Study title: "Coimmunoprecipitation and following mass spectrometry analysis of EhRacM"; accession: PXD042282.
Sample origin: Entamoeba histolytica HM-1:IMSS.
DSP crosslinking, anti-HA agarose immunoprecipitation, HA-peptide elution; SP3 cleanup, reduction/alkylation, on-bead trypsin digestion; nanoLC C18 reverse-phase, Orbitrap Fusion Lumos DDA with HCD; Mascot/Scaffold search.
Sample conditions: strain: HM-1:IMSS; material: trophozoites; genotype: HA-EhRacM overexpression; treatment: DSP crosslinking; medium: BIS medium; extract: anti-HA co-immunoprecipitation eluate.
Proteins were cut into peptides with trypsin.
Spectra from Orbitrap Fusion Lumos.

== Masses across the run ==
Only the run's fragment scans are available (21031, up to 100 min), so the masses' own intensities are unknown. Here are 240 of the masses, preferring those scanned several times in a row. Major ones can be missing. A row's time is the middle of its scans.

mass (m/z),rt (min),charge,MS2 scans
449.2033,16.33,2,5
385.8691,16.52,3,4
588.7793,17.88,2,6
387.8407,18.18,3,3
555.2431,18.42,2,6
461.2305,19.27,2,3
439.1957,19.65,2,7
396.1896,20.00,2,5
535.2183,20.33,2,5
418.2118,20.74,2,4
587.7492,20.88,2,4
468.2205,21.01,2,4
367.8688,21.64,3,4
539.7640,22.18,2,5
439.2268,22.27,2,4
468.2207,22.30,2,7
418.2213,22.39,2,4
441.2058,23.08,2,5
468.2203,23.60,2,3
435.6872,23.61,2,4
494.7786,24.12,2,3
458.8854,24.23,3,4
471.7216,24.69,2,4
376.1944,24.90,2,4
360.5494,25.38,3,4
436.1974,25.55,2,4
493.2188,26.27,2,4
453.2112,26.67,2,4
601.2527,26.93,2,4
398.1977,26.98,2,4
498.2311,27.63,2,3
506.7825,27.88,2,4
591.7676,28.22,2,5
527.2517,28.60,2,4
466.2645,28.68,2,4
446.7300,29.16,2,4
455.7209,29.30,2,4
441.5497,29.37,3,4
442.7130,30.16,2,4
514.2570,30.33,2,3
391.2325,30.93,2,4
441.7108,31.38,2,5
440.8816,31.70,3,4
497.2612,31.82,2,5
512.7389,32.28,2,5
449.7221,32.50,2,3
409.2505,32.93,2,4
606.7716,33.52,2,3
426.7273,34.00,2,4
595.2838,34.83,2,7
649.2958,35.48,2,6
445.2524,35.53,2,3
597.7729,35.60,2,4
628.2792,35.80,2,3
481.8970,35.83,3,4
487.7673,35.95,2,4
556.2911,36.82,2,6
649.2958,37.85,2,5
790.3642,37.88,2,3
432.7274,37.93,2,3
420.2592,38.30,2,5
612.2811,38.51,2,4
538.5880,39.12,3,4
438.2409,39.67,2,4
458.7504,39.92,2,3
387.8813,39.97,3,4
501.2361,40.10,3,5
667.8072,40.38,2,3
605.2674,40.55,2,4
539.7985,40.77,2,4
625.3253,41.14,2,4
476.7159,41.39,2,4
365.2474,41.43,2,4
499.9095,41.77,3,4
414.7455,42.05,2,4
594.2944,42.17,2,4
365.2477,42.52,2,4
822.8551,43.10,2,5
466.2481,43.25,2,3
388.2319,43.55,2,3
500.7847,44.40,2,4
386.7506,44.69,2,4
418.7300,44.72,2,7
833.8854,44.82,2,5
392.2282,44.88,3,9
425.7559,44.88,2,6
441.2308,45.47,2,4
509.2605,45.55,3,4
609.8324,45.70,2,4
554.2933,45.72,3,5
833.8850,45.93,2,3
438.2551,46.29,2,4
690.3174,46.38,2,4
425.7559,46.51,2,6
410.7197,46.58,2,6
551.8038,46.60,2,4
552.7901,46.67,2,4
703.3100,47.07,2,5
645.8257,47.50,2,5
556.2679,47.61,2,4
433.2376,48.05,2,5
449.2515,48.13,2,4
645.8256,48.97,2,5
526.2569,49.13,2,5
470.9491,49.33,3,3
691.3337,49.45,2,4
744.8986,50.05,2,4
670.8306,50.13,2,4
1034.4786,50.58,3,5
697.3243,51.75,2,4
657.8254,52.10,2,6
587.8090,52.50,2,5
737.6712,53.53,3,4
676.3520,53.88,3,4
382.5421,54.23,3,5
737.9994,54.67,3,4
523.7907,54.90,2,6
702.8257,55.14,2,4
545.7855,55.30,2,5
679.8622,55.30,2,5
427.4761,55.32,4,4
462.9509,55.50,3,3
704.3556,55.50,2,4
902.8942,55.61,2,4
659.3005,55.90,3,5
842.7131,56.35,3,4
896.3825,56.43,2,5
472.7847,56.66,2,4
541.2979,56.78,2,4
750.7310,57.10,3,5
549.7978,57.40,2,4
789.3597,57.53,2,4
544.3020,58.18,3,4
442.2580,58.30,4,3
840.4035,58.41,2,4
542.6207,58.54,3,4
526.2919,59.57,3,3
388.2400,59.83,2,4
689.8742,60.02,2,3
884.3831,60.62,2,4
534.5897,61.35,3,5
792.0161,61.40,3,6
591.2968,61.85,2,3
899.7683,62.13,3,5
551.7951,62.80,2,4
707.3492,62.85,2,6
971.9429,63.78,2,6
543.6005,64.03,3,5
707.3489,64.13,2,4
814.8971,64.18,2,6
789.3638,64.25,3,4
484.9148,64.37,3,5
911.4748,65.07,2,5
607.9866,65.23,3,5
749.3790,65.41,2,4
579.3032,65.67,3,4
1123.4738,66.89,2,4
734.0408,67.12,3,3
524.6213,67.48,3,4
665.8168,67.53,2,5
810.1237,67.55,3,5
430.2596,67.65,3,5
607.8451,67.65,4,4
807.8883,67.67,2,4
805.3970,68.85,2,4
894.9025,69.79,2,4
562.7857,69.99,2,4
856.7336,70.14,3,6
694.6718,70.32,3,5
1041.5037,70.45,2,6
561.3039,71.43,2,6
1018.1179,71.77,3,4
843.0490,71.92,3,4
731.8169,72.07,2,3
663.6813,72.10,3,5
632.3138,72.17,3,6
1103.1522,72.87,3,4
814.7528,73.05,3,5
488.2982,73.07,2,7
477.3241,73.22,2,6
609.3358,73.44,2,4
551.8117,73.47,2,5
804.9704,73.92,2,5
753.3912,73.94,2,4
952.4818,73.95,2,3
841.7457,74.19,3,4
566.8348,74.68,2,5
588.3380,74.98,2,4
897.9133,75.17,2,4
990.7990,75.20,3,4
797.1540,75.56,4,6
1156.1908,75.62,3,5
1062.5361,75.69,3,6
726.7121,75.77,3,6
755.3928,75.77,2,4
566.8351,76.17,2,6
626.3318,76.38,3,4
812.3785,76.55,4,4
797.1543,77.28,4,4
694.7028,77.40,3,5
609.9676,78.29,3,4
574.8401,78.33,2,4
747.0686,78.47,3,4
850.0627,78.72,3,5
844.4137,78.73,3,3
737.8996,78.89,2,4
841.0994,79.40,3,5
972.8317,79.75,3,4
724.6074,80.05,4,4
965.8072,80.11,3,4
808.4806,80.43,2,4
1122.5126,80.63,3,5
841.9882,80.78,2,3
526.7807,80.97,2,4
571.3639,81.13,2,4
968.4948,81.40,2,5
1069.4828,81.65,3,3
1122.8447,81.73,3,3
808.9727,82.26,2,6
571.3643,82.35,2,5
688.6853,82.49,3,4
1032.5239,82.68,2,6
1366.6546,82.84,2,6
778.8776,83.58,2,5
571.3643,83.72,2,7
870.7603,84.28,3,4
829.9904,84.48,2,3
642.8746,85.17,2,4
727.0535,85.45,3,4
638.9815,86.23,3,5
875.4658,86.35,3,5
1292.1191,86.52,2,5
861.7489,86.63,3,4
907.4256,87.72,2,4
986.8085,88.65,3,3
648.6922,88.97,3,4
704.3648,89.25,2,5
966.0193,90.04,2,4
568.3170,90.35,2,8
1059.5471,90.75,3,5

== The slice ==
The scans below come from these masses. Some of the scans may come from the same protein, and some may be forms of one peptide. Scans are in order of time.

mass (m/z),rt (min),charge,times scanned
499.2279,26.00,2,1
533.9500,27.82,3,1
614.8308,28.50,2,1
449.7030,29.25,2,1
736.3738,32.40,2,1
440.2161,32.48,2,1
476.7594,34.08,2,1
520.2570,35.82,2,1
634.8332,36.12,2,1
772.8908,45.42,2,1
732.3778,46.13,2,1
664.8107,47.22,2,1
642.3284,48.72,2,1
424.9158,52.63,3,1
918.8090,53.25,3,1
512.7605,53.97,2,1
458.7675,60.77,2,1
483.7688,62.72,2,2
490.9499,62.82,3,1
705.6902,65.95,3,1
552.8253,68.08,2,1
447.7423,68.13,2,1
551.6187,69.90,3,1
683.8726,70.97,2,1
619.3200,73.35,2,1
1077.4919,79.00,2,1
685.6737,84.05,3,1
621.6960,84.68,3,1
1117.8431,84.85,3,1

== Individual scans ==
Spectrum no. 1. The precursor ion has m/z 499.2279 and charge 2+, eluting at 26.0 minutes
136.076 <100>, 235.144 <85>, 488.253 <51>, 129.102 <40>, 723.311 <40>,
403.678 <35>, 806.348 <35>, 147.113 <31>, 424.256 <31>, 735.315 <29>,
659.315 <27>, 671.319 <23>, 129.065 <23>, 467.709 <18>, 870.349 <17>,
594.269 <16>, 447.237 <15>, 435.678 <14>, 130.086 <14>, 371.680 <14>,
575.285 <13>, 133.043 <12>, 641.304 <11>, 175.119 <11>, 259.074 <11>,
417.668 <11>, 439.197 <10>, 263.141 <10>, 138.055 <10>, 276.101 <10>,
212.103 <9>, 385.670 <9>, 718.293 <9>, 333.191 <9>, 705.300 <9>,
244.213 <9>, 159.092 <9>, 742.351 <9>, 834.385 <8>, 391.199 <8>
Annotation: 147.113 -> y1 +K | 391.199 -> y3 +PM[Oxidation] | 488.253 -> y4 +P | 575.285 -> y5 +S | 735.315 -> y6 +C[Carbamidomethyl] | 834.385 -> y7 +V | 263.141 -> b2 +YV | 129.102 -> y1-H2O | 130.086 -> y1-NH3 | 424.256 -> y4-CH4SO | 671.319 -> y6-CH4SO | 718.293 -> y6-NH3 | 235.144 -> a2 | 133.043 -> C(cam) immonium | 136.076 -> Y immonium
Assignment: YVC[Carbamidomethyl]SPPM[Oxidation]K
Conf.: very high, 99%
Runners-up: nothing close
From: dihydropyrimidinase (EHI_024420, C4M0I4)
Probably co-isolated: GAM[Oxidation]EM[Oxidation]NWK, 2+, precursor 499.71. Ions: 129.065 -> b2 | 276.101 -> b3 | 333.191 -> y2 | 447.237 -> y3 | 594.269 -> y4 | 723.311 -> y5 | 870.349 -> y6

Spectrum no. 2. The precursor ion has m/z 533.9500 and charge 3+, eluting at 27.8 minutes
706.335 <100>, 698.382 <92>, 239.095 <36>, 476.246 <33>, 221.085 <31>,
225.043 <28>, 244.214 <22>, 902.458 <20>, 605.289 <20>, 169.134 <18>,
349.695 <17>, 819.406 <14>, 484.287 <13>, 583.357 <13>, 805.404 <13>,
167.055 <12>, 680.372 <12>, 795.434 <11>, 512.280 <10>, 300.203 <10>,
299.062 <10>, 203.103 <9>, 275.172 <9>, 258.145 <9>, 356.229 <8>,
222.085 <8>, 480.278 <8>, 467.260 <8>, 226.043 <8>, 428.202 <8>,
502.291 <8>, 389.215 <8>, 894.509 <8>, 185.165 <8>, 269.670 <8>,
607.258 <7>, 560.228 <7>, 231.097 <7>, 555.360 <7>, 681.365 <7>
Annotation: 275.172 -> y2 +QK | 389.215 -> y3 +N | 476.246 -> y4 +S | 605.289 -> y5 +E | 706.335 -> y6 +T | 805.404 -> y7 +V | 902.458 -> y8 +P | 356.229 -> b3 +KVQ | 484.287 -> b4 +Q | 583.357 -> b5 +V | 698.382 -> b6 +D | 349.695 -> b6++ | 795.434 -> b7 +P | 894.509 -> b8 +V | 258.145 -> y2-NH3 | 467.260 -> b4-NH3 | 680.372 -> b6-H2O | 555.360 -> a5 | 203.103 -> int(TE-CO) | 231.097 -> int(TE)
Assignment: KVQQVDPVTESNQK
Conf.: very high, 99%
Runners-up: nothing close
From: Vacuolar protein sorting 35, putative (EHI_041950, C4M4G0)

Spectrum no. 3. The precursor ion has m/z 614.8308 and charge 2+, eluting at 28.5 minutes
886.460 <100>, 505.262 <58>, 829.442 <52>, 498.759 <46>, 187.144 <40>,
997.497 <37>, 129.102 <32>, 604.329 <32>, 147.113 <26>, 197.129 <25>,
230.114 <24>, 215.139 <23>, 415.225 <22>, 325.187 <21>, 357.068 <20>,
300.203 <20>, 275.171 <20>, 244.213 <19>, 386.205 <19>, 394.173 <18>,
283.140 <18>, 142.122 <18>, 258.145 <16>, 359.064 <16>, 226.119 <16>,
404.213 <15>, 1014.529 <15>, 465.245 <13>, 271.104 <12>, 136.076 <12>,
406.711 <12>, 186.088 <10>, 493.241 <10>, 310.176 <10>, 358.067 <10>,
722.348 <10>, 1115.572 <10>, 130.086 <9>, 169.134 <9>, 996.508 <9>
Annotation: 147.113 -> y1 +K | 275.171 -> y2 +Q | 404.213 -> y3 +E | 505.262 -> y4 +T | 604.329 -> y5 +V | 829.442 -> y7 +PQ | 415.225 -> y7++ | 886.460 -> y8 +G | 1014.529 -> y9 +Q | 1115.572 -> y10 +T | 215.139 -> b2 +LT | 129.102 -> y1-H2O | 130.086 -> y1-NH3 | 258.145 -> y2-NH3 | 386.205 -> y3-H2O | 406.711 -> y7-NH3++ | 996.508 -> y9-H2O | 997.497 -> y9-NH3 | 498.759 -> y9-H2O++ | 197.129 -> b2-H2O | 325.187 -> b3-H2O | 187.144 -> a2 | 186.088 -> int(QG) | 226.119 -> int(PQ) | 230.114 -> int(TQ) | 283.140 -> int(QGP)
Assignment: LTQGPQVTEQK
Conf.: very high, 99%
Runners-up: nothing close
From: Vacuolar protein sorting 35, putative (EHI_041950, C4M4G0)

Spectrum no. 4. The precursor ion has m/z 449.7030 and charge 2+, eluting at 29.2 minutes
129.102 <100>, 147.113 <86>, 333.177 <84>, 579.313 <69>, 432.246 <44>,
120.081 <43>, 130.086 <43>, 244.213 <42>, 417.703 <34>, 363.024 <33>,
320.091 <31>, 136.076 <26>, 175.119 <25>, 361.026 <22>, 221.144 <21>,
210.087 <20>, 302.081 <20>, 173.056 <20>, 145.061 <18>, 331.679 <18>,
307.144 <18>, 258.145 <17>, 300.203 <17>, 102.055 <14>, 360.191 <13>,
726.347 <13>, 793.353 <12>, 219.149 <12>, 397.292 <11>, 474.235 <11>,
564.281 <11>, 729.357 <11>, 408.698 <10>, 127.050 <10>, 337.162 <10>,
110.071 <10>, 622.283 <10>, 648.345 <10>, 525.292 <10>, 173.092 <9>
Annotation: 147.113 -> y1 +K | 333.177 -> y3 +GE | 432.246 -> y4 +V | 579.313 -> y5 +F | 726.347 -> y6 +M[Oxidation] | 173.056 -> b2 +DG | 320.091 -> b3 +M[Oxidation] | 129.102 -> y1-H2O | 130.086 -> y1-NH3 | 258.145 -> y2-H2O | 302.081 -> b3-H2O | 145.061 -> a2 | 417.703 -> parent-CH4SO++ | 102.055 -> E immonium | 120.081 -> F immonium
Assignment: DGM[Oxidation]FVGEK
Conf.: very high, 99%
Runners-up: nothing close
From: dihydropyrimidinase (EHI_024420, C4M0I4)

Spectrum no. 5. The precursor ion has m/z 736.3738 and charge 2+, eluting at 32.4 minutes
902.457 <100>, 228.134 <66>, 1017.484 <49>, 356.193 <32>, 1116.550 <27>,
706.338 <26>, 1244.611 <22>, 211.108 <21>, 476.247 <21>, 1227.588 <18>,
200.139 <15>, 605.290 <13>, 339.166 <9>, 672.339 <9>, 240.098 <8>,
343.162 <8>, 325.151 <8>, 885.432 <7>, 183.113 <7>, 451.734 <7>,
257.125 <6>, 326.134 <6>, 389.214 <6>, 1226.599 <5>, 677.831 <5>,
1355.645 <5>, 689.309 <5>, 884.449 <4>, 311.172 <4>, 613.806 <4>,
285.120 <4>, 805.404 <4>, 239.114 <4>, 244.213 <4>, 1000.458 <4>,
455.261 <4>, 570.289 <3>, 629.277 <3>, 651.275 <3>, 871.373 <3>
Against scan 2, the neutral mass is about 128.10 Da lighter. Recurring here: scan 2's y3, y4, y5, y6, y7 and y8. Moved by the same mass: that scan's b3 to 228.134 (b2 here), b4 to 356.193 (b3 here), b5 to 455.261 (b4 here), b6 to 570.289 (b5 here).
Annotation: 389.214 -> y3 +NQK | 476.247 -> y4 +S | 605.290 -> y5 +E | 706.338 -> y6 +T | 805.404 -> y7 +V | 902.457 -> y8 +P | 451.734 -> y8++ | 1017.484 -> y9 +D | 1116.550 -> y10 +V | 1244.611 -> y11 +Q | 228.134 -> b2 +VQ | 356.193 -> b3 +Q | 455.261 -> b4 +V | 570.289 -> b5 +D | 689.309 -> y6-NH3 | 884.449 -> y8-H2O | 885.432 -> y8-NH3 | 1000.458 -> y9-NH3 | 1226.599 -> y11-H2O | 1227.588 -> y11-NH3 | 613.806 -> y11-H2O++ | 1355.645 -> y12-NH3 | 677.831 -> y12-H2O++ | 211.108 -> b2-NH3 | 339.166 -> b3-NH3 | 200.139 -> a2 | 257.125 -> int(QQ) | 343.162 -> int(QVD)
Assignment: VQQVDPVTESNQK
Conf.: very high, 99%
Runners-up: nothing close
From: Vacuolar protein sorting 35, putative (EHI_041950, C4M4G0)

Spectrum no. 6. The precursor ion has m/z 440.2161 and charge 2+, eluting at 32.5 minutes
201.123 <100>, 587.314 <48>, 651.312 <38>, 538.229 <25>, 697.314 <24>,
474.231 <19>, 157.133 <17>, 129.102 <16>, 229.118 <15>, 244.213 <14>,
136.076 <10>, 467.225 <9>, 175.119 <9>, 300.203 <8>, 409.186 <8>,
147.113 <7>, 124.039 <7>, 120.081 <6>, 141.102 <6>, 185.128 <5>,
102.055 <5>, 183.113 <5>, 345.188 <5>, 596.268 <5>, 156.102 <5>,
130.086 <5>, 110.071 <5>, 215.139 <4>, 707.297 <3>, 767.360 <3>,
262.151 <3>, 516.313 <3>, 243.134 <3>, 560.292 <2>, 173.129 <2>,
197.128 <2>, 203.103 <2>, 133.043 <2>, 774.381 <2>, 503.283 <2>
Annotation: 175.119 -> y1 +R | 262.151 -> y2 +S | 409.186 -> y3 +M[Oxidation] | 538.229 -> y4 +E | 651.312 -> y5 +I | 229.118 -> b2 +DI | 345.188 -> y3-CH4SO | 474.231 -> y4-CH4SO | 587.314 -> y5-CH4SO | 201.123 -> a2 | 215.139 -> int(IE-CO) | 243.134 -> int(IE) | 102.055 -> E immonium
Assignment: DIIEM[Oxidation]SR
Conf.: very high, 99%
Runners-up: nothing close
From: Vacuolar protein sorting 35, putative (EHI_041950, C4M4G0)

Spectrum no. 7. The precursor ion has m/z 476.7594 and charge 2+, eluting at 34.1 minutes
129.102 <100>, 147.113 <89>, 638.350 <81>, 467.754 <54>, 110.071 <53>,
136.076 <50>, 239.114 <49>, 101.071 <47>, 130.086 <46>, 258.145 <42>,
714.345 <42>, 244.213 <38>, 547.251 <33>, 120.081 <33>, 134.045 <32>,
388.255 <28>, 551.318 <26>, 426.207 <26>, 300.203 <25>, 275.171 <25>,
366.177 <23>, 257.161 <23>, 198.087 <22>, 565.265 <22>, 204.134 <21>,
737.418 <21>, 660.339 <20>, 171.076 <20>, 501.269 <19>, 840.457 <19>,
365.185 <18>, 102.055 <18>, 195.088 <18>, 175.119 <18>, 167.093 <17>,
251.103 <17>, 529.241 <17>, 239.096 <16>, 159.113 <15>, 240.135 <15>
Annotation: 147.113 -> y1 +K | 275.171 -> y2 +Q | 388.255 -> y3 +L | 551.318 -> y4 +Y | 638.350 -> y5 +S | 737.418 -> y6 +V | 565.265 -> b5 | 129.102 -> y1-H2O | 130.086 -> y1-NH3 | 257.161 -> y2-H2O | 258.145 -> y2-NH3 | 198.087 -> b2-H2O | 547.251 -> b5-H2O | 660.339 -> b6-H2O | 101.071 -> a1 | 467.754 -> parent-H2O++ | 251.103 -> int(SY) | 136.076 -> Y immonium
Assignment: QSVSYLQK
Conf.: very high, 99%
Runners-up: nothing close
From: Vacuolar protein sorting 35, putative (EHI_041950, C4M4G0)

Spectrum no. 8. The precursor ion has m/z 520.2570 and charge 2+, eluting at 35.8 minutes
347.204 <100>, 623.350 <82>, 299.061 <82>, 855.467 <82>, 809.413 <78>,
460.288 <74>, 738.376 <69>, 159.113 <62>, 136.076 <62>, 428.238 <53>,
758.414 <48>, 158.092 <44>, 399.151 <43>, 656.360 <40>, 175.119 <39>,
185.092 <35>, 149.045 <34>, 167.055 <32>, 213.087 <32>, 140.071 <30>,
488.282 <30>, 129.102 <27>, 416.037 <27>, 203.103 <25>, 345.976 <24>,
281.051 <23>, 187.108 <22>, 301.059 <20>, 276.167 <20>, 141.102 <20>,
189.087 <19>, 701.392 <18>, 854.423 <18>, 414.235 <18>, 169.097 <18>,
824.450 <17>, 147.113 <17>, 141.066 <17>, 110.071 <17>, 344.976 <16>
Annotation: 175.119 -> y1 +R | 276.167 -> y2 +T | 347.204 -> y3 +A | 460.288 -> y4 +I | 623.350 -> y5 +Y | 738.376 -> y6 +D | 809.413 -> y7 +A | 158.092 -> y1-NH3 | 213.087 -> b2-H2O | 399.151 -> b4-H2O | 203.103 -> a2 | 136.076 -> Y immonium
Assignment: ETADYIATR
Conf.: very high, 99%
Runners-up: nothing close
From: Vacuolar protein sorting 35, putative (EHI_041950, C4M4G0)
Probably co-isolated: NAPGNVAEIR, 2+, precursor 520.78. Ions: 488.282 -> y4 | 701.392 -> y6 | 758.414 -> y7 | 855.467 -> y8

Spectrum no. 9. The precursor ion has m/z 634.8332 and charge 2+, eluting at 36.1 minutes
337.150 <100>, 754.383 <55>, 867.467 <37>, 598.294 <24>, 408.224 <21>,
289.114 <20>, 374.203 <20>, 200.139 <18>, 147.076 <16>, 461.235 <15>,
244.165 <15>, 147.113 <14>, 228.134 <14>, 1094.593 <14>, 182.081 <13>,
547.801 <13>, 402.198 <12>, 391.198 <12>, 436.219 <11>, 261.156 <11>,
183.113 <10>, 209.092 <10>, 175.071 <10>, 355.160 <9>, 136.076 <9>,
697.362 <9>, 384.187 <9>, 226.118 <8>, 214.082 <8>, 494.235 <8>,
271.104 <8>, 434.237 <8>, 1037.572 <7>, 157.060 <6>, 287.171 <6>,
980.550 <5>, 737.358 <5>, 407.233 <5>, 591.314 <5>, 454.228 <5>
Annotation: 147.113 -> y1 +K | 261.156 -> y2 +N | 461.235 -> y4 +AE | 598.294 -> y5 +H | 697.362 -> y6 +V | 754.383 -> y7 +G | 867.467 -> y8 +L | 434.237 -> y8++ | 980.550 -> y9 +L | 1037.572 -> y10 +G | 1094.593 -> y11 +G | 547.801 -> y11++ | 591.314 -> y12++ +S | 175.071 -> b2 +SS | 289.114 -> b4 +GG | 402.198 -> b5 +L | 737.358 -> y7-NH3 | 157.060 -> b2-H2O | 214.082 -> b3-H2O | 271.104 -> b4-H2O | 384.187 -> b5-H2O | 147.076 -> a2 | 374.203 -> a5 | 228.134 -> int(GGL)
Assignment: SSGGLLGVHAENK
Conf.: very high, 99%
Runners-up: nothing close
From: dihydropyrimidinase (EHI_024420, C4M0I4)

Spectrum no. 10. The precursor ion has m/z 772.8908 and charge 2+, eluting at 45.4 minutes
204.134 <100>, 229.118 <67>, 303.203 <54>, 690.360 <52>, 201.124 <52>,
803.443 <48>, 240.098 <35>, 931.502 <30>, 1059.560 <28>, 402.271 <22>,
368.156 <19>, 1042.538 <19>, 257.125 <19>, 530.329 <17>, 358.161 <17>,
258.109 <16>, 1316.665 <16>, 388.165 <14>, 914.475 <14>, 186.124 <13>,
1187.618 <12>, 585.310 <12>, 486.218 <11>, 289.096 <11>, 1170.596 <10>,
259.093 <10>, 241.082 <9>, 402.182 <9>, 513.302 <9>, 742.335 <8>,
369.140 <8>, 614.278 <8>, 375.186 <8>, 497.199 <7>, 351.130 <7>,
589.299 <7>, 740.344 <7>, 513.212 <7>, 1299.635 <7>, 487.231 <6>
Annotation: 204.134 -> y2 +GK | 303.203 -> y3 +V | 402.271 -> y4 +V | 530.329 -> y5 +Q | 690.360 -> y6 +C[Carbamidomethyl] | 803.443 -> y7 +L | 931.502 -> y8 +Q | 1059.560 -> y9 +Q | 1187.618 -> y10 +Q | 1316.665 -> y11 +E | 229.118 -> b2 +VE | 358.161 -> b3 +E | 486.218 -> b4 +Q | 614.278 -> b5 +Q | 742.335 -> b6 +Q | 186.124 -> y2-H2O | 513.302 -> y5-NH3 | 914.475 -> y8-NH3 | 1042.538 -> y9-NH3 | 1170.596 -> y10-NH3 | 1299.635 -> y11-NH3 | 201.124 -> a2 | 240.098 -> int(EQ-H2O) | 241.082 -> int(EE-H2O) | 257.125 -> int(QQ) | 258.109 -> int(EQ) | 259.093 -> int(EE) | 289.096 -> int(C[Carbamidomethyl]Q) | 388.165 -> int(C[Carbamidomethyl]QV) | 402.182 -> int(QLC[Carbamidomethyl]) | 487.231 -> int(C[Carbamidomethyl]QVV)
Assignment: VEEQQQLC[Carbamidomethyl]QVVGK
Conf.: very high, 99%
Runners-up: nothing close
From: Vacuolar protein sorting 35, putative (EHI_041950, C4M4G0)

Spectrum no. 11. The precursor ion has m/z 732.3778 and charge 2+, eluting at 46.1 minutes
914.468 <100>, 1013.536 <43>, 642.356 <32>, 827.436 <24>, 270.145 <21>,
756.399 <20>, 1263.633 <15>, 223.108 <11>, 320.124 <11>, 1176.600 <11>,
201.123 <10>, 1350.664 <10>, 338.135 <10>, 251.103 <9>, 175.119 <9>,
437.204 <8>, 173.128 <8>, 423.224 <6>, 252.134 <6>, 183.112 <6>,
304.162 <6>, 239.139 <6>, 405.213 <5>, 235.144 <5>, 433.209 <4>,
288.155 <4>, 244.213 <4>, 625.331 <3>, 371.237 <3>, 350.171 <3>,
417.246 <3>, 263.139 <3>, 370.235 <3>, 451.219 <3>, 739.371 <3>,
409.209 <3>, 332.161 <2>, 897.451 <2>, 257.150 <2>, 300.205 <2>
Annotation: 175.119 -> y1 +R | 304.162 -> y2 +E | 417.246 -> y3 +I | 642.356 -> y5 +PQ | 756.399 -> y6 +N | 827.436 -> y7 +A | 914.468 -> y8 +S | 1013.536 -> y9 +V | 1176.600 -> y10 +Y | 1263.633 -> y11 +S | 1350.664 -> y12 +S | 201.123 -> b2 +IS | 288.155 -> b3 +S | 451.219 -> b4 +Y | 625.331 -> y5-NH3 | 739.371 -> y6-NH3 | 405.213 -> y7-H2O++ | 183.112 -> b2-H2O | 270.145 -> b3-H2O | 433.209 -> b4-H2O | 173.128 -> a2 | 423.224 -> a4 | 223.108 -> int(SY-CO) | 235.144 -> int(YV-CO) | 251.103 -> int(SY) | 263.139 -> int(YV) | 320.124 -> int(SSY-H2O) | 332.161 -> int(SYV-H2O) | 338.135 -> int(SSY) | 350.171 -> int(SYV) | 437.204 -> int(SSYV)
Assignment: ISSYVSANPQIER
Conf.: very high, 99%
Runners-up: nothing close
From: Vacuolar protein sorting 35, putative (EHI_041950, C4M4G0)

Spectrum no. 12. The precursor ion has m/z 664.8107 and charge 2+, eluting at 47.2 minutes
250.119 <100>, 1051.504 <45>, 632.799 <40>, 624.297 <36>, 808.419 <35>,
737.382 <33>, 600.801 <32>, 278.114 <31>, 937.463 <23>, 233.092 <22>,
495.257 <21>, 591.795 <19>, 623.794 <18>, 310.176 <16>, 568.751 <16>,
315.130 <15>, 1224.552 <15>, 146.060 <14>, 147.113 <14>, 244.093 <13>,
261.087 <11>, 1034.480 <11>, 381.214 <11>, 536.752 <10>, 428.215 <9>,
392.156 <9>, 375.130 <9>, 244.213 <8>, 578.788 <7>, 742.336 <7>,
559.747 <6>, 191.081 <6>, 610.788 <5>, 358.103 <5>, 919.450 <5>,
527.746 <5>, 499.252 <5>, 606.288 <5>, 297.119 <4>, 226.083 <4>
Annotation: 147.113 -> y1 +K | 310.176 -> y2 +Y | 381.214 -> y3 +A | 495.257 -> y4 +N | 624.297 -> y5 +E | 737.382 -> y6 +L | 808.419 -> y7 +A | 937.463 -> y8 +E | 1051.504 -> y9 +N | 278.114 -> b2 +NY | 392.156 -> b3 +N | 606.288 -> y5-H2O | 919.450 -> y8-H2O | 1034.480 -> y9-NH3 | 261.087 -> b2-NH3 | 375.130 -> b3-NH3 | 250.119 -> a2 | 226.083 -> int(NE-H2O) | 244.093 -> int(NE) | 297.119 -> int(NEA-H2O) | 315.130 -> int(NEA) | 428.215 -> int(NEAL)
Assignment: NYNEALENAYK
Conf.: very high, 99%
Runners-up: nothing close
From: Vacuolar protein sorting 35, putative (EHI_041950, C4M4G0)

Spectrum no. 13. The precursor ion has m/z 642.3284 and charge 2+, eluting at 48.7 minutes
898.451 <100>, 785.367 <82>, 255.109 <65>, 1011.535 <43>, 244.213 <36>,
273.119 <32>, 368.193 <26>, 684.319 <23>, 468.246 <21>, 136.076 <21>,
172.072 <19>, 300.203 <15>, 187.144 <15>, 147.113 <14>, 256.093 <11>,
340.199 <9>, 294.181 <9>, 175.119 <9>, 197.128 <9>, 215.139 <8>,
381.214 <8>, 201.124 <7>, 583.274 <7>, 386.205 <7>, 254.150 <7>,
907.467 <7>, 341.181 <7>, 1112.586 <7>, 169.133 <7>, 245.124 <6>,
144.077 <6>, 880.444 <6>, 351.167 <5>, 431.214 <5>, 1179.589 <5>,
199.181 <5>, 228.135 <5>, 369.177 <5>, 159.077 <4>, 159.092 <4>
Annotation: 147.113 -> y1 +K | 294.181 -> y2 +F | 381.214 -> y3 +S | 468.246 -> y4 +S | 583.274 -> y5 +D | 684.319 -> y6 +T | 785.367 -> y7 +T | 898.451 -> y8 +I | 1011.535 -> y9 +I | 1112.586 -> y10 +T | 172.072 -> b2 +NG | 273.119 -> b3 +T | 386.205 -> b4 +I | 880.444 -> y8-H2O | 255.109 -> b3-H2O | 256.093 -> b3-NH3 | 368.193 -> b4-H2O | 369.177 -> b4-NH3 | 144.077 -> a2 | 245.124 -> a3 | 159.077 -> int(GT) | 187.144 -> int(TI-CO) | 197.128 -> int(TI-H2O) | 215.139 -> int(TI) | 431.214 -> int(ITTD)
Assignment: NGTIITTDSSFK
Conf.: very high, 99%
Runners-up: nothing close
From: dihydropyrimidinase (EHI_024420, C4M0I4)

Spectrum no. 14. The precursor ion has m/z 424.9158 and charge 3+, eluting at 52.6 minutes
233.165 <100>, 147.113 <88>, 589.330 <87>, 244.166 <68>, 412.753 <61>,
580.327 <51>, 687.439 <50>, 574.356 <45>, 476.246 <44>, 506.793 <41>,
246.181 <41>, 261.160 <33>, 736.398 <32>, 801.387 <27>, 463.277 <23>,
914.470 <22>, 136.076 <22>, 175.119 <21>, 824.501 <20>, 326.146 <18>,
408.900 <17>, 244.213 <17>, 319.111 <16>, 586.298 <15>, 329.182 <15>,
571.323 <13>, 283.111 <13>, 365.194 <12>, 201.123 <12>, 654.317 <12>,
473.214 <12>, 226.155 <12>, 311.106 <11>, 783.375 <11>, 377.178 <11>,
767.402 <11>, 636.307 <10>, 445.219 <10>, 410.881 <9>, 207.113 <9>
Annotation: 147.113 -> y1 +K | 246.181 -> y2 +V | 244.166 -> y4++ +QI | 574.356 -> y5 +S | 687.439 -> y6 +I | 824.501 -> y7 +H | 412.753 -> y7++ | 463.277 -> y8++ +T | 506.793 -> y9++ +S | 580.327 -> y10++ +F | 261.160 -> b2 +IF | 586.298 -> b5 +STH | 914.470 -> b8 +ISQ | 571.323 -> y10-H2O++ | 233.165 -> a2 | 201.123 -> int(IS) | 326.146 -> int(STH) | 329.182 -> int(ISQ) | 473.214 -> int(FSTH)
Assignment: IFSTHISQIVK
Conf.: very high, 99%
Runners-up: nothing close
From: Vacuolar protein sorting 35, putative (EHI_041950, C4M4G0)

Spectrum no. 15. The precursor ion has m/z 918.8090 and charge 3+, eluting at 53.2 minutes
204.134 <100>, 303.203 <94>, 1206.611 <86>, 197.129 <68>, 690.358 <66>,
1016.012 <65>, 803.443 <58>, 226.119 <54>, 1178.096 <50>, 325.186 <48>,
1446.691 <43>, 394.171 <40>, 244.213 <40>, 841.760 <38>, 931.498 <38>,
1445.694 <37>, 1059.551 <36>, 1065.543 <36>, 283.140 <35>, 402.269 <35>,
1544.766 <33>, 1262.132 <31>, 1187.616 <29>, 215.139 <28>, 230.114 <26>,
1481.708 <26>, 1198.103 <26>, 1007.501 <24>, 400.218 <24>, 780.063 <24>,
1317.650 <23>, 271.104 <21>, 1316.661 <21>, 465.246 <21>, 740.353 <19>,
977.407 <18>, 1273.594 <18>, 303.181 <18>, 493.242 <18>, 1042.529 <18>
Compared with scan 10, this peptide measures about 1209.64 Da heavier. Shared peaks include scan 10's y3, y4, y6, y7, y8, y9, y10 and y11.
Annotation: 204.134 -> y2 +GK | 303.203 -> y3 +V | 402.269 -> y4 +V | 690.358 -> y6 +C[Carbamidomethyl]Q | 803.443 -> y7 +L | 931.498 -> y8 +Q | 1059.551 -> y9 +Q | 1187.616 -> y10 +Q | 1316.661 -> y11 +E | 1445.694 -> y12 +E | 1544.766 -> y13 +V | 1016.012 -> y17++ | 1065.543 -> y18++ +V | 1178.096 -> y20++ +PQ | 1206.611 -> y21++ +G | 215.139 -> b2 +LT | 400.218 -> b4 +QG | 1042.529 -> y9-NH3 | 1007.501 -> y17-NH3++ | 1198.103 -> y21-NH3++ | 1262.132 -> y22-NH3++ | 197.129 -> b2-H2O | 325.186 -> b3-H2O | 226.119 -> int(PQ) | 230.114 -> int(TQ) | 283.140 -> int(QGP) | 1446.691 -> y12 iso1
Assignment: LTQGPQVTEQKVEEQQQLC[Carbamidomethyl]QVVGK
Conf.: very high, 99%
Runners-up: nothing close
From: Vacuolar protein sorting 35, putative (EHI_041950, C4M4G0)

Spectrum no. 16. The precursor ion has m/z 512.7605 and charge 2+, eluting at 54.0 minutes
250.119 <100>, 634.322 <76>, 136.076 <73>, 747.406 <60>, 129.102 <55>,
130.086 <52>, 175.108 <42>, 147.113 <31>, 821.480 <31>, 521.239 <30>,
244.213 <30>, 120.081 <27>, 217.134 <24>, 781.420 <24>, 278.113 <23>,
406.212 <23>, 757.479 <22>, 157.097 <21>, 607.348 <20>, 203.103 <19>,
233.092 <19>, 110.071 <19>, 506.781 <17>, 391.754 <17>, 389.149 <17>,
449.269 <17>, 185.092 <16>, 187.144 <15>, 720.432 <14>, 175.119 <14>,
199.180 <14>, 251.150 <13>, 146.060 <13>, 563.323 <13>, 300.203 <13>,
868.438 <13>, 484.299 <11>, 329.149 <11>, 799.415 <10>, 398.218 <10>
Annotation: 147.113 -> y1 +K | 406.212 -> y3 +C[Carbamidomethyl]V | 521.239 -> y4 +D | 634.322 -> y5 +L | 747.406 -> y6 +I | 278.113 -> b2 +NY | 129.102 -> y1-H2O | 130.086 -> y1-NH3 | 250.119 -> a2 | 389.149 -> int(LDC[Carbamidomethyl]) | 136.076 -> Y immonium
Assignment: NYILDC[Carbamidomethyl]VK
Conf.: very high, 99%
Runners-up: nothing close
From: Vacuolar protein sorting 35, putative (EHI_041950, C4M4G0)

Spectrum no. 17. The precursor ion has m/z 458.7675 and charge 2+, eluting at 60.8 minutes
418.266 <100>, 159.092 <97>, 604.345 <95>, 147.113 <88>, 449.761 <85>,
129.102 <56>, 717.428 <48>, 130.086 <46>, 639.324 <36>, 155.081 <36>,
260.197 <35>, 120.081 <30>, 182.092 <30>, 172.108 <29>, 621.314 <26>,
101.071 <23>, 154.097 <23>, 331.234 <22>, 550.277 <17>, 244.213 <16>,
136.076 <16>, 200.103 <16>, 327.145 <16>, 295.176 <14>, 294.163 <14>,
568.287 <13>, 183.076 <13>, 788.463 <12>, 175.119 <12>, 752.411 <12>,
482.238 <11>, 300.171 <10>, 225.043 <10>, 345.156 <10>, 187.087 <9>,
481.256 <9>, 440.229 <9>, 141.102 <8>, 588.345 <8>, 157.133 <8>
Annotation: 147.113 -> y1 +K | 260.197 -> y2 +L | 331.234 -> y3 +A | 418.266 -> y4 +S | 604.345 -> y5 +W | 717.428 -> y6 +L | 788.463 -> y7 +A | 200.103 -> b2 +QA | 129.102 -> y1-H2O | 130.086 -> y1-NH3 | 294.163 -> y5-NH3++ | 182.092 -> b2-H2O | 183.076 -> b2-NH3 | 295.176 -> b3-H2O | 481.256 -> b4-H2O | 482.238 -> b4-NH3 | 568.287 -> b5-H2O | 639.324 -> b6-H2O | 752.411 -> b7-H2O | 101.071 -> a1 | 172.108 -> a2 | 449.761 -> parent-H2O++ | 300.171 -> int(LW) | 327.145 -> int(WSA-H2O) | 345.156 -> int(WSA) | 159.092 -> W immonium
Assignment: QALWSALK
Conf.: very high, 99%
Runners-up: nothing close
From: dihydropyrimidinase (EHI_024420, C4M0I4)

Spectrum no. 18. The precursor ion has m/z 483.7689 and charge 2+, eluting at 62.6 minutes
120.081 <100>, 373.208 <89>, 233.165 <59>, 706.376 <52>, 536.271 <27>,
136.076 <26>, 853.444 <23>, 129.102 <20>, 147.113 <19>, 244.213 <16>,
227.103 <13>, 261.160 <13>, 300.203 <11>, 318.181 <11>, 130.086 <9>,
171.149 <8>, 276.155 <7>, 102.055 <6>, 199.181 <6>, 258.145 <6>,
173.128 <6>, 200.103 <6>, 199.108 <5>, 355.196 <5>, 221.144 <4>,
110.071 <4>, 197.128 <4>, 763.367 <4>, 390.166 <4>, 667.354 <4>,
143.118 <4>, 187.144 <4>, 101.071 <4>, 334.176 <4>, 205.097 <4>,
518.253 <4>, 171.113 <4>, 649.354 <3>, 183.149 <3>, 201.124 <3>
Annotation: 147.113 -> y1 +K | 276.155 -> y2 +E | 373.208 -> y3 +P | 536.271 -> y4 +Y | 649.354 -> y5 +I | 706.376 -> y6 +G | 853.444 -> y7 +F | 261.160 -> b2 +LF | 318.181 -> b3 +G | 129.102 -> y1-H2O | 130.086 -> y1-NH3 | 258.145 -> y2-H2O | 355.196 -> y3-H2O | 233.165 -> a2 | 143.118 -> int(GI-CO) | 171.113 -> int(GI) | 199.108 -> int(PE-CO) | 205.097 -> int(FG) | 227.103 -> int(PE) | 334.176 -> int(GIY) | 390.166 -> int(YPE) | 102.055 -> E immonium | 120.081 -> F immonium | 136.076 -> Y immonium
Assignment: LFGIYPEK
Conf.: very high, 99%
Runners-up: nothing close
From: dihydropyrimidinase (EHI_024420, C4M0I4)

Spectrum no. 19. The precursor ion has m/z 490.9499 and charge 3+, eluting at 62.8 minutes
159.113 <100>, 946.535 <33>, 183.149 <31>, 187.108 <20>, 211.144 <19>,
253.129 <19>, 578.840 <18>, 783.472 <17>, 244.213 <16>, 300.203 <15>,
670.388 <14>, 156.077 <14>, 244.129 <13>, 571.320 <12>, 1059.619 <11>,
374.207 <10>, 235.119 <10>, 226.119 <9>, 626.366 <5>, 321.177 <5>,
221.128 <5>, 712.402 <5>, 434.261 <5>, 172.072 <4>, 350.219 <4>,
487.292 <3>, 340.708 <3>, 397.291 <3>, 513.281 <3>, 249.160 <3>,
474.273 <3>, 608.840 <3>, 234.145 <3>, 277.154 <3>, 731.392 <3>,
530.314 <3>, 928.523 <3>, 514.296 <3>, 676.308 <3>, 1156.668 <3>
Annotation: 234.145 -> y2 +SK | 321.177 -> y3 +S | 434.261 -> y4 +L | 571.320 -> y5 +H | 670.388 -> y6 +V | 783.472 -> y7 +I | 946.535 -> y8 +Y | 1059.619 -> y9 +L | 530.314 -> y9++ | 1156.668 -> y10 +P | 578.840 -> y10++ | 187.108 -> b2 +SV | 244.129 -> b3 +G | 277.154 -> y5-H2O++ | 928.523 -> y8-H2O | 226.119 -> b3-H2O | 159.113 -> a2 | 183.149 -> int(PL-CO) | 211.144 -> int(PL) | 350.219 -> int(IVH) | 374.207 -> int(PLY) | 487.292 -> int(PLYI) | 513.281 -> int(YIVH)
Assignment: SVGAPLYIVHLSSK
Conf.: very high, 99%
Runners-up: nothing close
From: dihydropyrimidinase (EHI_024420, C4M0I4)

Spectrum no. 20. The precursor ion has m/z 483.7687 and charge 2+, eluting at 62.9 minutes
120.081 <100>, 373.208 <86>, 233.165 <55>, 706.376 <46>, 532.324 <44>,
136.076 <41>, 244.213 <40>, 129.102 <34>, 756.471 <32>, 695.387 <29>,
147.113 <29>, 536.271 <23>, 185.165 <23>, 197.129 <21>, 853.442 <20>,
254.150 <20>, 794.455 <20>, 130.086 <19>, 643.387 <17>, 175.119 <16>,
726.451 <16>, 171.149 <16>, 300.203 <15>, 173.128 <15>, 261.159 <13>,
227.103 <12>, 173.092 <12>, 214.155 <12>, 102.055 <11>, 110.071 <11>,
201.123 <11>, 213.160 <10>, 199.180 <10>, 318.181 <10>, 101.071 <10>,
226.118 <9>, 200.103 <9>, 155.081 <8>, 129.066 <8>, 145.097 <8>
Same precursor as scan 18 and at about the same time. The peaks in common include scan 18's b2, b3, y1, y3, y4, y6 and y7.
Annotation: 147.113 -> y1 +K | 373.208 -> y3 +PE | 536.271 -> y4 +Y | 706.376 -> y6 +GI | 853.442 -> y7 +F | 261.159 -> b2 +LF | 318.181 -> b3 +G | 129.102 -> y1-H2O | 130.086 -> y1-NH3 | 233.165 -> a2 | 227.103 -> int(PE) | 102.055 -> E immonium | 120.081 -> F immonium | 136.076 -> Y immonium
Assignment: LFGIYPEK
Conf.: very high, 99%
Runners-up: nothing close
From: dihydropyrimidinase (EHI_024420, C4M0I4)

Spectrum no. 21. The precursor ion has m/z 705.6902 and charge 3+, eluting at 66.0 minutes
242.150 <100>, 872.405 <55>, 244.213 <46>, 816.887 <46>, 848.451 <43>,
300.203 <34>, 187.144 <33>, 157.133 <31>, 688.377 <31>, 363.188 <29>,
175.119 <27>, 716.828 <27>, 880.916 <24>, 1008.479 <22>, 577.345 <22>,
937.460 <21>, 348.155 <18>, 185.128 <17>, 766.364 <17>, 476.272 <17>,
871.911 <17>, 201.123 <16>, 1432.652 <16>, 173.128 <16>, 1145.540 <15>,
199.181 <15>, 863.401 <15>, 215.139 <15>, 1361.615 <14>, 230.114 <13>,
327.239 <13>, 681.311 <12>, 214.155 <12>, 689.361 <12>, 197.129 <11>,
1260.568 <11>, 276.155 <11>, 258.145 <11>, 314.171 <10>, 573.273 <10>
Annotation: 276.155 -> y2 +EK | 363.188 -> y3 +S | 476.272 -> y4 +L | 848.451 -> y7 +PFQ | 1008.479 -> y8 +C[Carbamidomethyl] | 1145.540 -> y9 +H | 573.273 -> y9++ | 1260.568 -> y10 +D | 1361.615 -> y11 +T | 681.311 -> y11++ | 1432.652 -> y12 +A | 716.828 -> y12++ | 766.364 -> y13++ +V | 816.887 -> y14++ +T | 880.916 -> y15++ +Q | 937.460 -> y16++ +I | 242.150 -> b3 +AGI | 258.145 -> y2-H2O | 871.911 -> y15-H2O++ | 872.405 -> y15-NH3++ | 214.155 -> a3 | 173.128 -> int(TV-CO) | 201.123 -> int(TV) | 230.114 -> int(QT)
Assignment: AGIIQTVATDHC[Carbamidomethyl]PFQLSEK
Conf.: very high, 99%
Runners-up: nothing close
From: dihydropyrimidinase (EHI_024420, C4M0I4)

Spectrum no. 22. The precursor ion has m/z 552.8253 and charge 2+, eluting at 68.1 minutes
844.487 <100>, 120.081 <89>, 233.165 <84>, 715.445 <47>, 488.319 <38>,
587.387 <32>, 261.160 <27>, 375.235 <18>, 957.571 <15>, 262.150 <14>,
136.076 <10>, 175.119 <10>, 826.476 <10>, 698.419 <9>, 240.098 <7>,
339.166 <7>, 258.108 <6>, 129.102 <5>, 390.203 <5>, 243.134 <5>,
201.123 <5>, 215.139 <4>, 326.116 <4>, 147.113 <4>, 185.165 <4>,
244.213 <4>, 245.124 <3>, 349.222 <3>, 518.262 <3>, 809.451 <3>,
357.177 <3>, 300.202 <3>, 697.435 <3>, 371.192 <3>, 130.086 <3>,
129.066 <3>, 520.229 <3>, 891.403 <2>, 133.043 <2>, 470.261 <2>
Annotation: 175.119 -> y1 +R | 262.150 -> y2 +S | 375.235 -> y3 +L | 488.319 -> y4 +L | 587.387 -> y5 +V | 715.445 -> y6 +Q | 844.487 -> y7 +E | 957.571 -> y8 +L | 261.160 -> b2 +FL | 390.203 -> b3 +E | 518.262 -> b4 +Q | 245.124 -> y2-NH3 | 697.435 -> y6-H2O | 698.419 -> y6-NH3 | 349.222 -> y6-H2O++ | 826.476 -> b7-NH3 | 233.165 -> a2 | 201.123 -> int(LS) | 215.139 -> int(LE-CO) | 240.098 -> int(EQ-H2O) | 243.134 -> int(LE) | 258.108 -> int(EQ) | 339.166 -> int(EQV-H2O) | 357.177 -> int(EQV) | 371.192 -> int(LEQ) | 470.261 -> int(LEQV) | 120.081 -> F immonium
Assignment: FLEQVLLSR
Conf.: very high, 99%
Runners-up: nothing close
From: Vacuolar protein sorting 35, putative (EHI_041950, C4M4G0)

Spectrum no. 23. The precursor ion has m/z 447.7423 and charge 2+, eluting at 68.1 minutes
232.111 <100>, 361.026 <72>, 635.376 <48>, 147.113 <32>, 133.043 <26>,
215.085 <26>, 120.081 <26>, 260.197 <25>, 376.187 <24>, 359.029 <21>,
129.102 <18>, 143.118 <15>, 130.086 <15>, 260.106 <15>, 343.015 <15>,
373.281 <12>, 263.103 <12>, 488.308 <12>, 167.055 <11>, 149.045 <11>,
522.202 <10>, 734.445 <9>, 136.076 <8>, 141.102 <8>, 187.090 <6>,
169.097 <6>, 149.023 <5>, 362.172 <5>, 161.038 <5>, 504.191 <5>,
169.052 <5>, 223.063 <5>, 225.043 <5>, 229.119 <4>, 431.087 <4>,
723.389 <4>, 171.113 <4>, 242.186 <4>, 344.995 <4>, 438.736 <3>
Annotation: 147.113 -> y1 +K | 260.197 -> y2 +L | 373.281 -> y3 +I | 488.308 -> y4 +D | 635.376 -> y5 +F | 734.445 -> y6 +V | 260.106 -> b2 +C[Carbamidomethyl]V | 522.202 -> b4 +FD | 129.102 -> y1-H2O | 130.086 -> y1-NH3 | 242.186 -> y2-H2O | 504.191 -> b4-H2O | 133.043 -> a1 | 232.111 -> a2 | 438.736 -> parent-H2O++ | 229.119 -> int(DI) | 263.103 -> int(FD) | 362.172 -> int(VFD) | 376.187 -> int(FDI) | 120.081 -> F immonium
Assignment: C[Carbamidomethyl]VFDILK
Conf.: very high, 99%
Runners-up: nothing close
From: Vacuolar protein sorting 35, putative (EHI_041950, C4M4G0)

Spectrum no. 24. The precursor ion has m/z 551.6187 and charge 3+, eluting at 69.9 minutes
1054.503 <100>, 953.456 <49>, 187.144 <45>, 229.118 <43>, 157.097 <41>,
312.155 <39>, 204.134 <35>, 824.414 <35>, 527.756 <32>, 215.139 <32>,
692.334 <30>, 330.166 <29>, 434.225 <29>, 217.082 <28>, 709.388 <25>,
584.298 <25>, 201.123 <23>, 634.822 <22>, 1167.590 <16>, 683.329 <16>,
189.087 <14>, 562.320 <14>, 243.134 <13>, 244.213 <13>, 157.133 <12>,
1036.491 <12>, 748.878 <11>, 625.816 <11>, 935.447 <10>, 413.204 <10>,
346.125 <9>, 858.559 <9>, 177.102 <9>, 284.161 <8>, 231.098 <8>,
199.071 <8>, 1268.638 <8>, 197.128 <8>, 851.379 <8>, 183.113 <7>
Annotation: 204.134 -> y2 +GK | 434.225 -> y4 +TE | 562.320 -> y5 +K | 709.388 -> y6 +F | 824.414 -> y7 +D | 953.456 -> y8 +E | 1054.503 -> y9 +T | 527.756 -> y9++ | 1167.590 -> y10 +L | 584.298 -> y10++ | 1268.638 -> y11 +T | 634.822 -> y11++ | 692.334 -> y12++ +D | 748.878 -> y13++ +I | 157.097 -> b2 +GV | 935.447 -> y8-H2O | 1036.491 -> y9-H2O | 625.816 -> y11-H2O++ | 683.329 -> y12-H2O++ | 187.144 -> int(TL-CO) | 189.087 -> int(DT-CO) | 197.128 -> int(TL-H2O) | 199.071 -> int(DT-H2O) | 201.123 -> int(ID-CO) | 215.139 -> int(TL) | 217.082 -> int(DT) | 229.118 -> int(ID) | 231.098 -> int(TE) | 312.155 -> int(IDT-H2O) | 330.166 -> int(IDT) | 346.125 -> int(TED)
Assignment: GVIDTLTEDFKTEGK
Conf.: very high, 99%
Runners-up: nothing close
From: dihydropyrimidinase (EHI_024420, C4M0I4)

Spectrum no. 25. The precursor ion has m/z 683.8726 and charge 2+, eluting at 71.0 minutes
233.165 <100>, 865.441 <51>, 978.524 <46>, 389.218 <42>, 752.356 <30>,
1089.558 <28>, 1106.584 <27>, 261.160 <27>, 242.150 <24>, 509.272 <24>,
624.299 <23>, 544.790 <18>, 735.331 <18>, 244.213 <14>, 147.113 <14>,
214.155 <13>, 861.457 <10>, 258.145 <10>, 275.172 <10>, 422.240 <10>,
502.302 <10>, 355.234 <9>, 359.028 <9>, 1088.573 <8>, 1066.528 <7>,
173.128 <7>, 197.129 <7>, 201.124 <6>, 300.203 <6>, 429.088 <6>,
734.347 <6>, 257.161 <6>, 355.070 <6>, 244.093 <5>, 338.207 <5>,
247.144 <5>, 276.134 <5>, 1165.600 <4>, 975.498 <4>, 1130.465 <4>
Annotation: 147.113 -> y1 +K | 275.172 -> y2 +Q | 422.240 -> y3 +F | 509.272 -> y4 +S | 624.299 -> y5 +D | 752.356 -> y6 +Q | 865.441 -> y7 +L | 978.524 -> y8 +L | 1106.584 -> y9 +Q | 261.160 -> b2 +FI | 389.218 -> b3 +Q | 502.302 -> b4 +L | 257.161 -> y2-H2O | 258.145 -> y2-NH3 | 734.347 -> y6-H2O | 735.331 -> y6-NH3 | 1088.573 -> y9-H2O | 1089.558 -> y9-NH3 | 544.790 -> y9-H2O++ | 233.165 -> a2 | 214.155 -> int(IQ-CO) | 242.150 -> int(IQ) | 244.093 -> int(QD) | 276.134 -> int(FQ) | 355.234 -> int(IQL)
Assignment: FIQLLQDSFQK
Conf.: very high, 99%
Runners-up: nothing close
From: Vacuolar protein sorting 35, putative (EHI_041950, C4M4G0)

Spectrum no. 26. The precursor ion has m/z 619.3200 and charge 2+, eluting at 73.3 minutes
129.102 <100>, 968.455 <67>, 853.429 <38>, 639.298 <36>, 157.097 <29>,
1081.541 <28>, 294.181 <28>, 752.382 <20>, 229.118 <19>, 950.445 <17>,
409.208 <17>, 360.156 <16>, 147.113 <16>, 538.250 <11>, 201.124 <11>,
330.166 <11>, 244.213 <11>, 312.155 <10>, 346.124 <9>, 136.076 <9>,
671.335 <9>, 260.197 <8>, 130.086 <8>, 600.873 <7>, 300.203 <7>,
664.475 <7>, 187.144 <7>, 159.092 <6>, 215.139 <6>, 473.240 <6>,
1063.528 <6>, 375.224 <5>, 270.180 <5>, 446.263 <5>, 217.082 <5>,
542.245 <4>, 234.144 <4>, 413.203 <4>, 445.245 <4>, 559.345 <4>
Compared with scan 24, the neutral mass is about 415.21 Da lighter. Recurring here: that scan's b2. Moved by the same mass: scan 24's y5 to 147.113 (y1 here), y6 to 294.181 (y2 here), y7 to 409.208 (y3 here), y8 to 538.250 (y4 here), y9 to 639.298 (y5 here).
Annotation: 147.113 -> y1 +K | 294.181 -> y2 +F | 409.208 -> y3 +D | 538.250 -> y4 +E | 639.298 -> y5 +T | 752.382 -> y6 +L | 853.429 -> y7 +T | 968.455 -> y8 +D | 1081.541 -> y9 +I | 157.097 -> b2 +GV | 270.180 -> b3 +I | 130.086 -> y1-NH3 | 950.445 -> y8-H2O | 1063.528 -> y9-H2O | 129.102 -> a2 | 187.144 -> int(TL-CO) | 201.124 -> int(ID-CO) | 215.139 -> int(TL) | 217.082 -> int(DT) | 229.118 -> int(ID) | 312.155 -> int(IDT-H2O) | 330.166 -> int(IDT) | 346.124 -> int(TED)
Assignment: GVIDTLTEDFK
Conf.: very high, 99%
Runners-up: nothing close
From: dihydropyrimidinase (EHI_024420, C4M0I4)

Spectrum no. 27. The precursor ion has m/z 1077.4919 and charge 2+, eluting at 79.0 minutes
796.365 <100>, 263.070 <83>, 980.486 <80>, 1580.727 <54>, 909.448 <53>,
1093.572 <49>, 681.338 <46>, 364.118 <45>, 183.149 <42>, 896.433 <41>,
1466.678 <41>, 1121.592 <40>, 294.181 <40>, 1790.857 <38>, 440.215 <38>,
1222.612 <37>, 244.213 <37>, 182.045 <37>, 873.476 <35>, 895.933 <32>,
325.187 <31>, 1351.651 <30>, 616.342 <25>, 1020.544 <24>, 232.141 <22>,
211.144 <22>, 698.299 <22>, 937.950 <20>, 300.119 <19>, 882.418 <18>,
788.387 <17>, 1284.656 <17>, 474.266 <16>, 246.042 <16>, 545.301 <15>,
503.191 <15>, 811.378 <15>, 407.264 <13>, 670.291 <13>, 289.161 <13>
Annotation: 294.181 -> y2 +FK | 407.264 -> y3 +L | 681.338 -> y5 +C[Carbamidomethyl]N | 796.365 -> y6 +D | 909.448 -> y7 +I | 980.486 -> y8 +A | 1093.572 -> y9 +L | 1222.612 -> y10 +E | 1351.651 -> y11 +E | 1466.678 -> y12 +D | 1580.727 -> y13 +N | 1790.857 -> y15 +PL | 895.933 -> y15++ | 263.070 -> b2 +DM[Oxidation] | 364.118 -> b3 +T | 937.950 -> y16-NH3++ | 300.119 -> b3-CH4SO | 670.291 -> b6-H2O | 183.149 -> int(PL-CO) | 211.144 -> int(PL) | 325.187 -> int(PLN) | 440.215 -> int(PLND) | 503.191 -> int(IDC[Carbamidomethyl]N) | 698.299 -> int(PLNDEE) | 896.433 -> y15++ iso1
Assignment: DM[Oxidation]TPLNDEELAIDC[Carbamidomethyl]NLFK
Conf.: very high, 99%
Runners-up: nothing close
From: Vacuolar protein sorting 35, putative (EHI_041950, C4M4G0)

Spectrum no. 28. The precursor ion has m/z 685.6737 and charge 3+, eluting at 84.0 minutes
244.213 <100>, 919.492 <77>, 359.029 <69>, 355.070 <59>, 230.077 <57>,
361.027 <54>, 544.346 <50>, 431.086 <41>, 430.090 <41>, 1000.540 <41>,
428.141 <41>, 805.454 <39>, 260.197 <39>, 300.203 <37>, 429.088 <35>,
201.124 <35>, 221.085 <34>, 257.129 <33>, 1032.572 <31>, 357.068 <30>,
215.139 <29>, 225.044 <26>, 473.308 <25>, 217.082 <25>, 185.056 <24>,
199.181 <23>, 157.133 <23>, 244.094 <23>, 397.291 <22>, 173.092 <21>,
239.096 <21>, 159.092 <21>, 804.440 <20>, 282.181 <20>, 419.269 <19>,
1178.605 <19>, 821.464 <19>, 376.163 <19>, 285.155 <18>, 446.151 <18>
Annotation: 260.197 -> y2 +IK | 473.308 -> y4 +NV | 544.346 -> y5 +A | 805.454 -> y7 +NF | 919.492 -> y8 +N | 230.077 -> b2 +DN | 446.151 -> b4 +SE | 428.141 -> b4-H2O | 285.155 -> int(ANV) | 376.163 -> int(NNF)
Assignment: DNSEITAEYINNFANVIK
Conf.: high, 90%
Runners-up: nothing close
From: Vacuolar protein sorting 35, putative (EHI_041950, C4M4G0)

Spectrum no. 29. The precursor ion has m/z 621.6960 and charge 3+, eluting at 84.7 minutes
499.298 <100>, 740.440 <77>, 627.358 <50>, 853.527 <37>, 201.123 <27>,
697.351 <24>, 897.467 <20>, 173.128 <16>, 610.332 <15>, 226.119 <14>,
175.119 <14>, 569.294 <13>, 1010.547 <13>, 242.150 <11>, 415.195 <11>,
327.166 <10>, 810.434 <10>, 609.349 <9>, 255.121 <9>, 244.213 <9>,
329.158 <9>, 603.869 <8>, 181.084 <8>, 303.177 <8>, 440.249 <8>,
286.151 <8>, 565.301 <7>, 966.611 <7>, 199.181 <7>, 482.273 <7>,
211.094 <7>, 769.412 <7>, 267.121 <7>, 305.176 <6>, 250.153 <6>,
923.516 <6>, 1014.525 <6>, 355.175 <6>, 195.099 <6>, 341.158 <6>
Annotation: 175.119 -> y1 +R | 303.177 -> y2 +Q | 499.298 -> y4 +PV | 250.153 -> y4++ | 627.358 -> y5 +Q | 740.440 -> y6 +I | 853.527 -> y7 +L | 966.611 -> y8 +L | 201.123 -> b2 +IS | 769.412 -> b7 | 897.467 -> b8 +Q | 1010.547 -> b9 +L | 286.151 -> y2-NH3 | 482.273 -> y4-NH3 | 610.332 -> y5-NH3 | 173.128 -> a2 | 226.119 -> int(PQ) | 242.150 -> int(QL) | 327.166 -> int(PQT) | 440.249 -> int(PQTL) | 569.294 -> int(PQTLE) | 697.351 -> int(PQTLEQ)
Assignment: ISPQTLEQLLIQPVQR
Conf.: very high, 99%
Runners-up: nothing close
From: Rho guanine nucleotide exchange factor, putative (EHI_159500, C4LX32)

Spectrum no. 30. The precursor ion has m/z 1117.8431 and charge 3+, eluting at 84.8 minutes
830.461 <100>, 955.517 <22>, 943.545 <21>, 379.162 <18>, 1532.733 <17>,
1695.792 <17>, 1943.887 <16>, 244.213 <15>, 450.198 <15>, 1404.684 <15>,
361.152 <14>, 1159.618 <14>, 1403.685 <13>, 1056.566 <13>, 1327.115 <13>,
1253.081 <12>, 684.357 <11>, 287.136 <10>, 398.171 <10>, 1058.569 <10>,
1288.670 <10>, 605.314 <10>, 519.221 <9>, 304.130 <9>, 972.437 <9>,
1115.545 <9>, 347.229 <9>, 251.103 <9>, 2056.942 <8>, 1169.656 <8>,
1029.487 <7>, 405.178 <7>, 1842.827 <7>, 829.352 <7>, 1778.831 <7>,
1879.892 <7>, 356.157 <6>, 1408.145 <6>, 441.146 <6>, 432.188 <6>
Annotation: 347.229 -> y3 +SLK | 605.314 -> y5 +EE | 830.461 -> y7 +PK | 943.545 -> y8 +I | 1058.569 -> y9 +D | 1159.618 -> y10 +T | 1288.670 -> y11 +E | 1403.685 -> y12 +D | 1532.733 -> y13 +E | 1695.792 -> y14 +Y | 1842.827 -> y15 +M[Oxidation] | 1943.887 -> y16 +T | 972.437 -> y16++ | 2056.942 -> y17 +L | 1253.081 -> y21++ | 1408.145 -> y23++ +YF | 251.103 -> b2 +YS | 379.162 -> b3 +Q | 450.198 -> b4 +A | 1778.831 -> y15-CH4SO | 361.152 -> b3-H2O | 432.188 -> b4-H2O | 519.221 -> b5-H2O | 829.352 -> b7-H2O | 287.136 -> int(SQA) | 398.171 -> int(SYF) | 684.357 -> int(PKEESL) | 1404.684 -> y12 iso1
Assignment: YSQASYFFETALTM[Oxidation]YEDETDIPKEESLK
Conf.: very high, 99%
Runners-up: nothing close
From: Vacuolar protein sorting 35, putative (EHI_041950, C4M4G0)

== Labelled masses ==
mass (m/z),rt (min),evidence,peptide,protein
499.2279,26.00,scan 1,YVC[Carbamidomethyl]SPPM[Oxidation]K,dihydropyrimidinase (C4M0I4)
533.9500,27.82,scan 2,KVQQVDPVTESNQK,"Vacuolar protein sorting 35, putative (C4M4G0)"
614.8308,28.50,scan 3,LTQGPQVTEQK,"Vacuolar protein sorting 35, putative (C4M4G0)"
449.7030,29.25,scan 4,DGM[Oxidation]FVGEK,dihydropyrimidinase (C4M0I4)
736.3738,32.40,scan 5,VQQVDPVTESNQK,"Vacuolar protein sorting 35, putative (C4M4G0)"
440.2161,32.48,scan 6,DIIEM[Oxidation]SR,"Vacuolar protein sorting 35, putative (C4M4G0)"
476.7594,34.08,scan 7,QSVSYLQK,"Vacuolar protein sorting 35, putative (C4M4G0)"
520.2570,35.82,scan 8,ETADYIATR,"Vacuolar protein sorting 35, putative (C4M4G0)"
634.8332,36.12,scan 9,SSGGLLGVHAENK,dihydropyrimidinase (C4M0I4)
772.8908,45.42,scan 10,VEEQQQLC[Carbamidomethyl]QVVGK,"Vacuolar protein sorting 35, putative (C4M4G0)"
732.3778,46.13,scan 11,ISSYVSANPQIER,"Vacuolar protein sorting 35, putative (C4M4G0)"
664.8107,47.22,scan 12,NYNEALENAYK,"Vacuolar protein sorting 35, putative (C4M4G0)"
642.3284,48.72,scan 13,NGTIITTDSSFK,dihydropyrimidinase (C4M0I4)
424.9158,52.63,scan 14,IFSTHISQIVK,"Vacuolar protein sorting 35, putative (C4M4G0)"
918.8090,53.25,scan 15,LTQGPQVTEQKVEEQQQLC[Carbamidomethyl]QVVGK,"Vacuolar protein sorting 35, putative (C4M4G0)"
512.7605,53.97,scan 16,NYILDC[Carbamidomethyl]VK,"Vacuolar protein sorting 35, putative (C4M4G0)"
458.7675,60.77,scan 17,QALWSALK,dihydropyrimidinase (C4M0I4)
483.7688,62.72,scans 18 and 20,LFGIYPEK,dihydropyrimidinase (C4M0I4)
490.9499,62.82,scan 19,SVGAPLYIVHLSSK,dihydropyrimidinase (C4M0I4)
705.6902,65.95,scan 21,AGIIQTVATDHC[Carbamidomethyl]PFQLSEK,dihydropyrimidinase (C4M0I4)
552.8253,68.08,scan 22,FLEQVLLSR,"Vacuolar protein sorting 35, putative (C4M4G0)"
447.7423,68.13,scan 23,C[Carbamidomethyl]VFDILK,"Vacuolar protein sorting 35, putative (C4M4G0)"
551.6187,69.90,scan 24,GVIDTLTEDFKTEGK,dihydropyrimidinase (C4M0I4)
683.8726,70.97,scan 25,FIQLLQDSFQK,"Vacuolar protein sorting 35, putative (C4M4G0)"
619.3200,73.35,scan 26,GVIDTLTEDFK,dihydropyrimidinase (C4M0I4)
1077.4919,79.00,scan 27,DM[Oxidation]TPLNDEELAIDC[Carbamidomethyl]NLFK,"Vacuolar protein sorting 35, putative (C4M4G0)"
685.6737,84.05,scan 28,DNSEITAEYINNFANVIK,"Vacuolar protein sorting 35, putative (C4M4G0)"
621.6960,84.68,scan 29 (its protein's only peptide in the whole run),ISPQTLEQLLIQPVQR,"Rho guanine nucleotide exchange factor, putative (C4LX32) (rests on one peptide)"
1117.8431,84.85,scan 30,YSQASYFFETALTM[Oxidation]YEDETDIPKEESLK,"Vacuolar protein sorting 35, putative (C4M4G0)"

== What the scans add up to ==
- Scans 1, 4, 9, 13, 17, 18, 19, 20, 21, 24 and 26: 10 peptides of dihydropyrimidinase (EHI_024420, C4M0I4). These scans cover residues 7-18, 174-201, 229-242, 282-289, 295-321, 370-377 and 435-442 of its 460 residues.
- Scans 2, 3, 5, 6, 7, 8, 10, 11, 12, 14, 15, 16, 22, 23, 25, 27, 28 and 30: 18 peptides of Vacuolar protein sorting 35, putative (EHI_041950, C4M4G0). These scans cover residues 4-17, 36-46, 131-137, 150-157, 194-217, 241-249, 301-313, 320-330, 462-479, 539-545, 571-598, 624-634, 655-662, 694-711 and 728-736 of its 746 residues.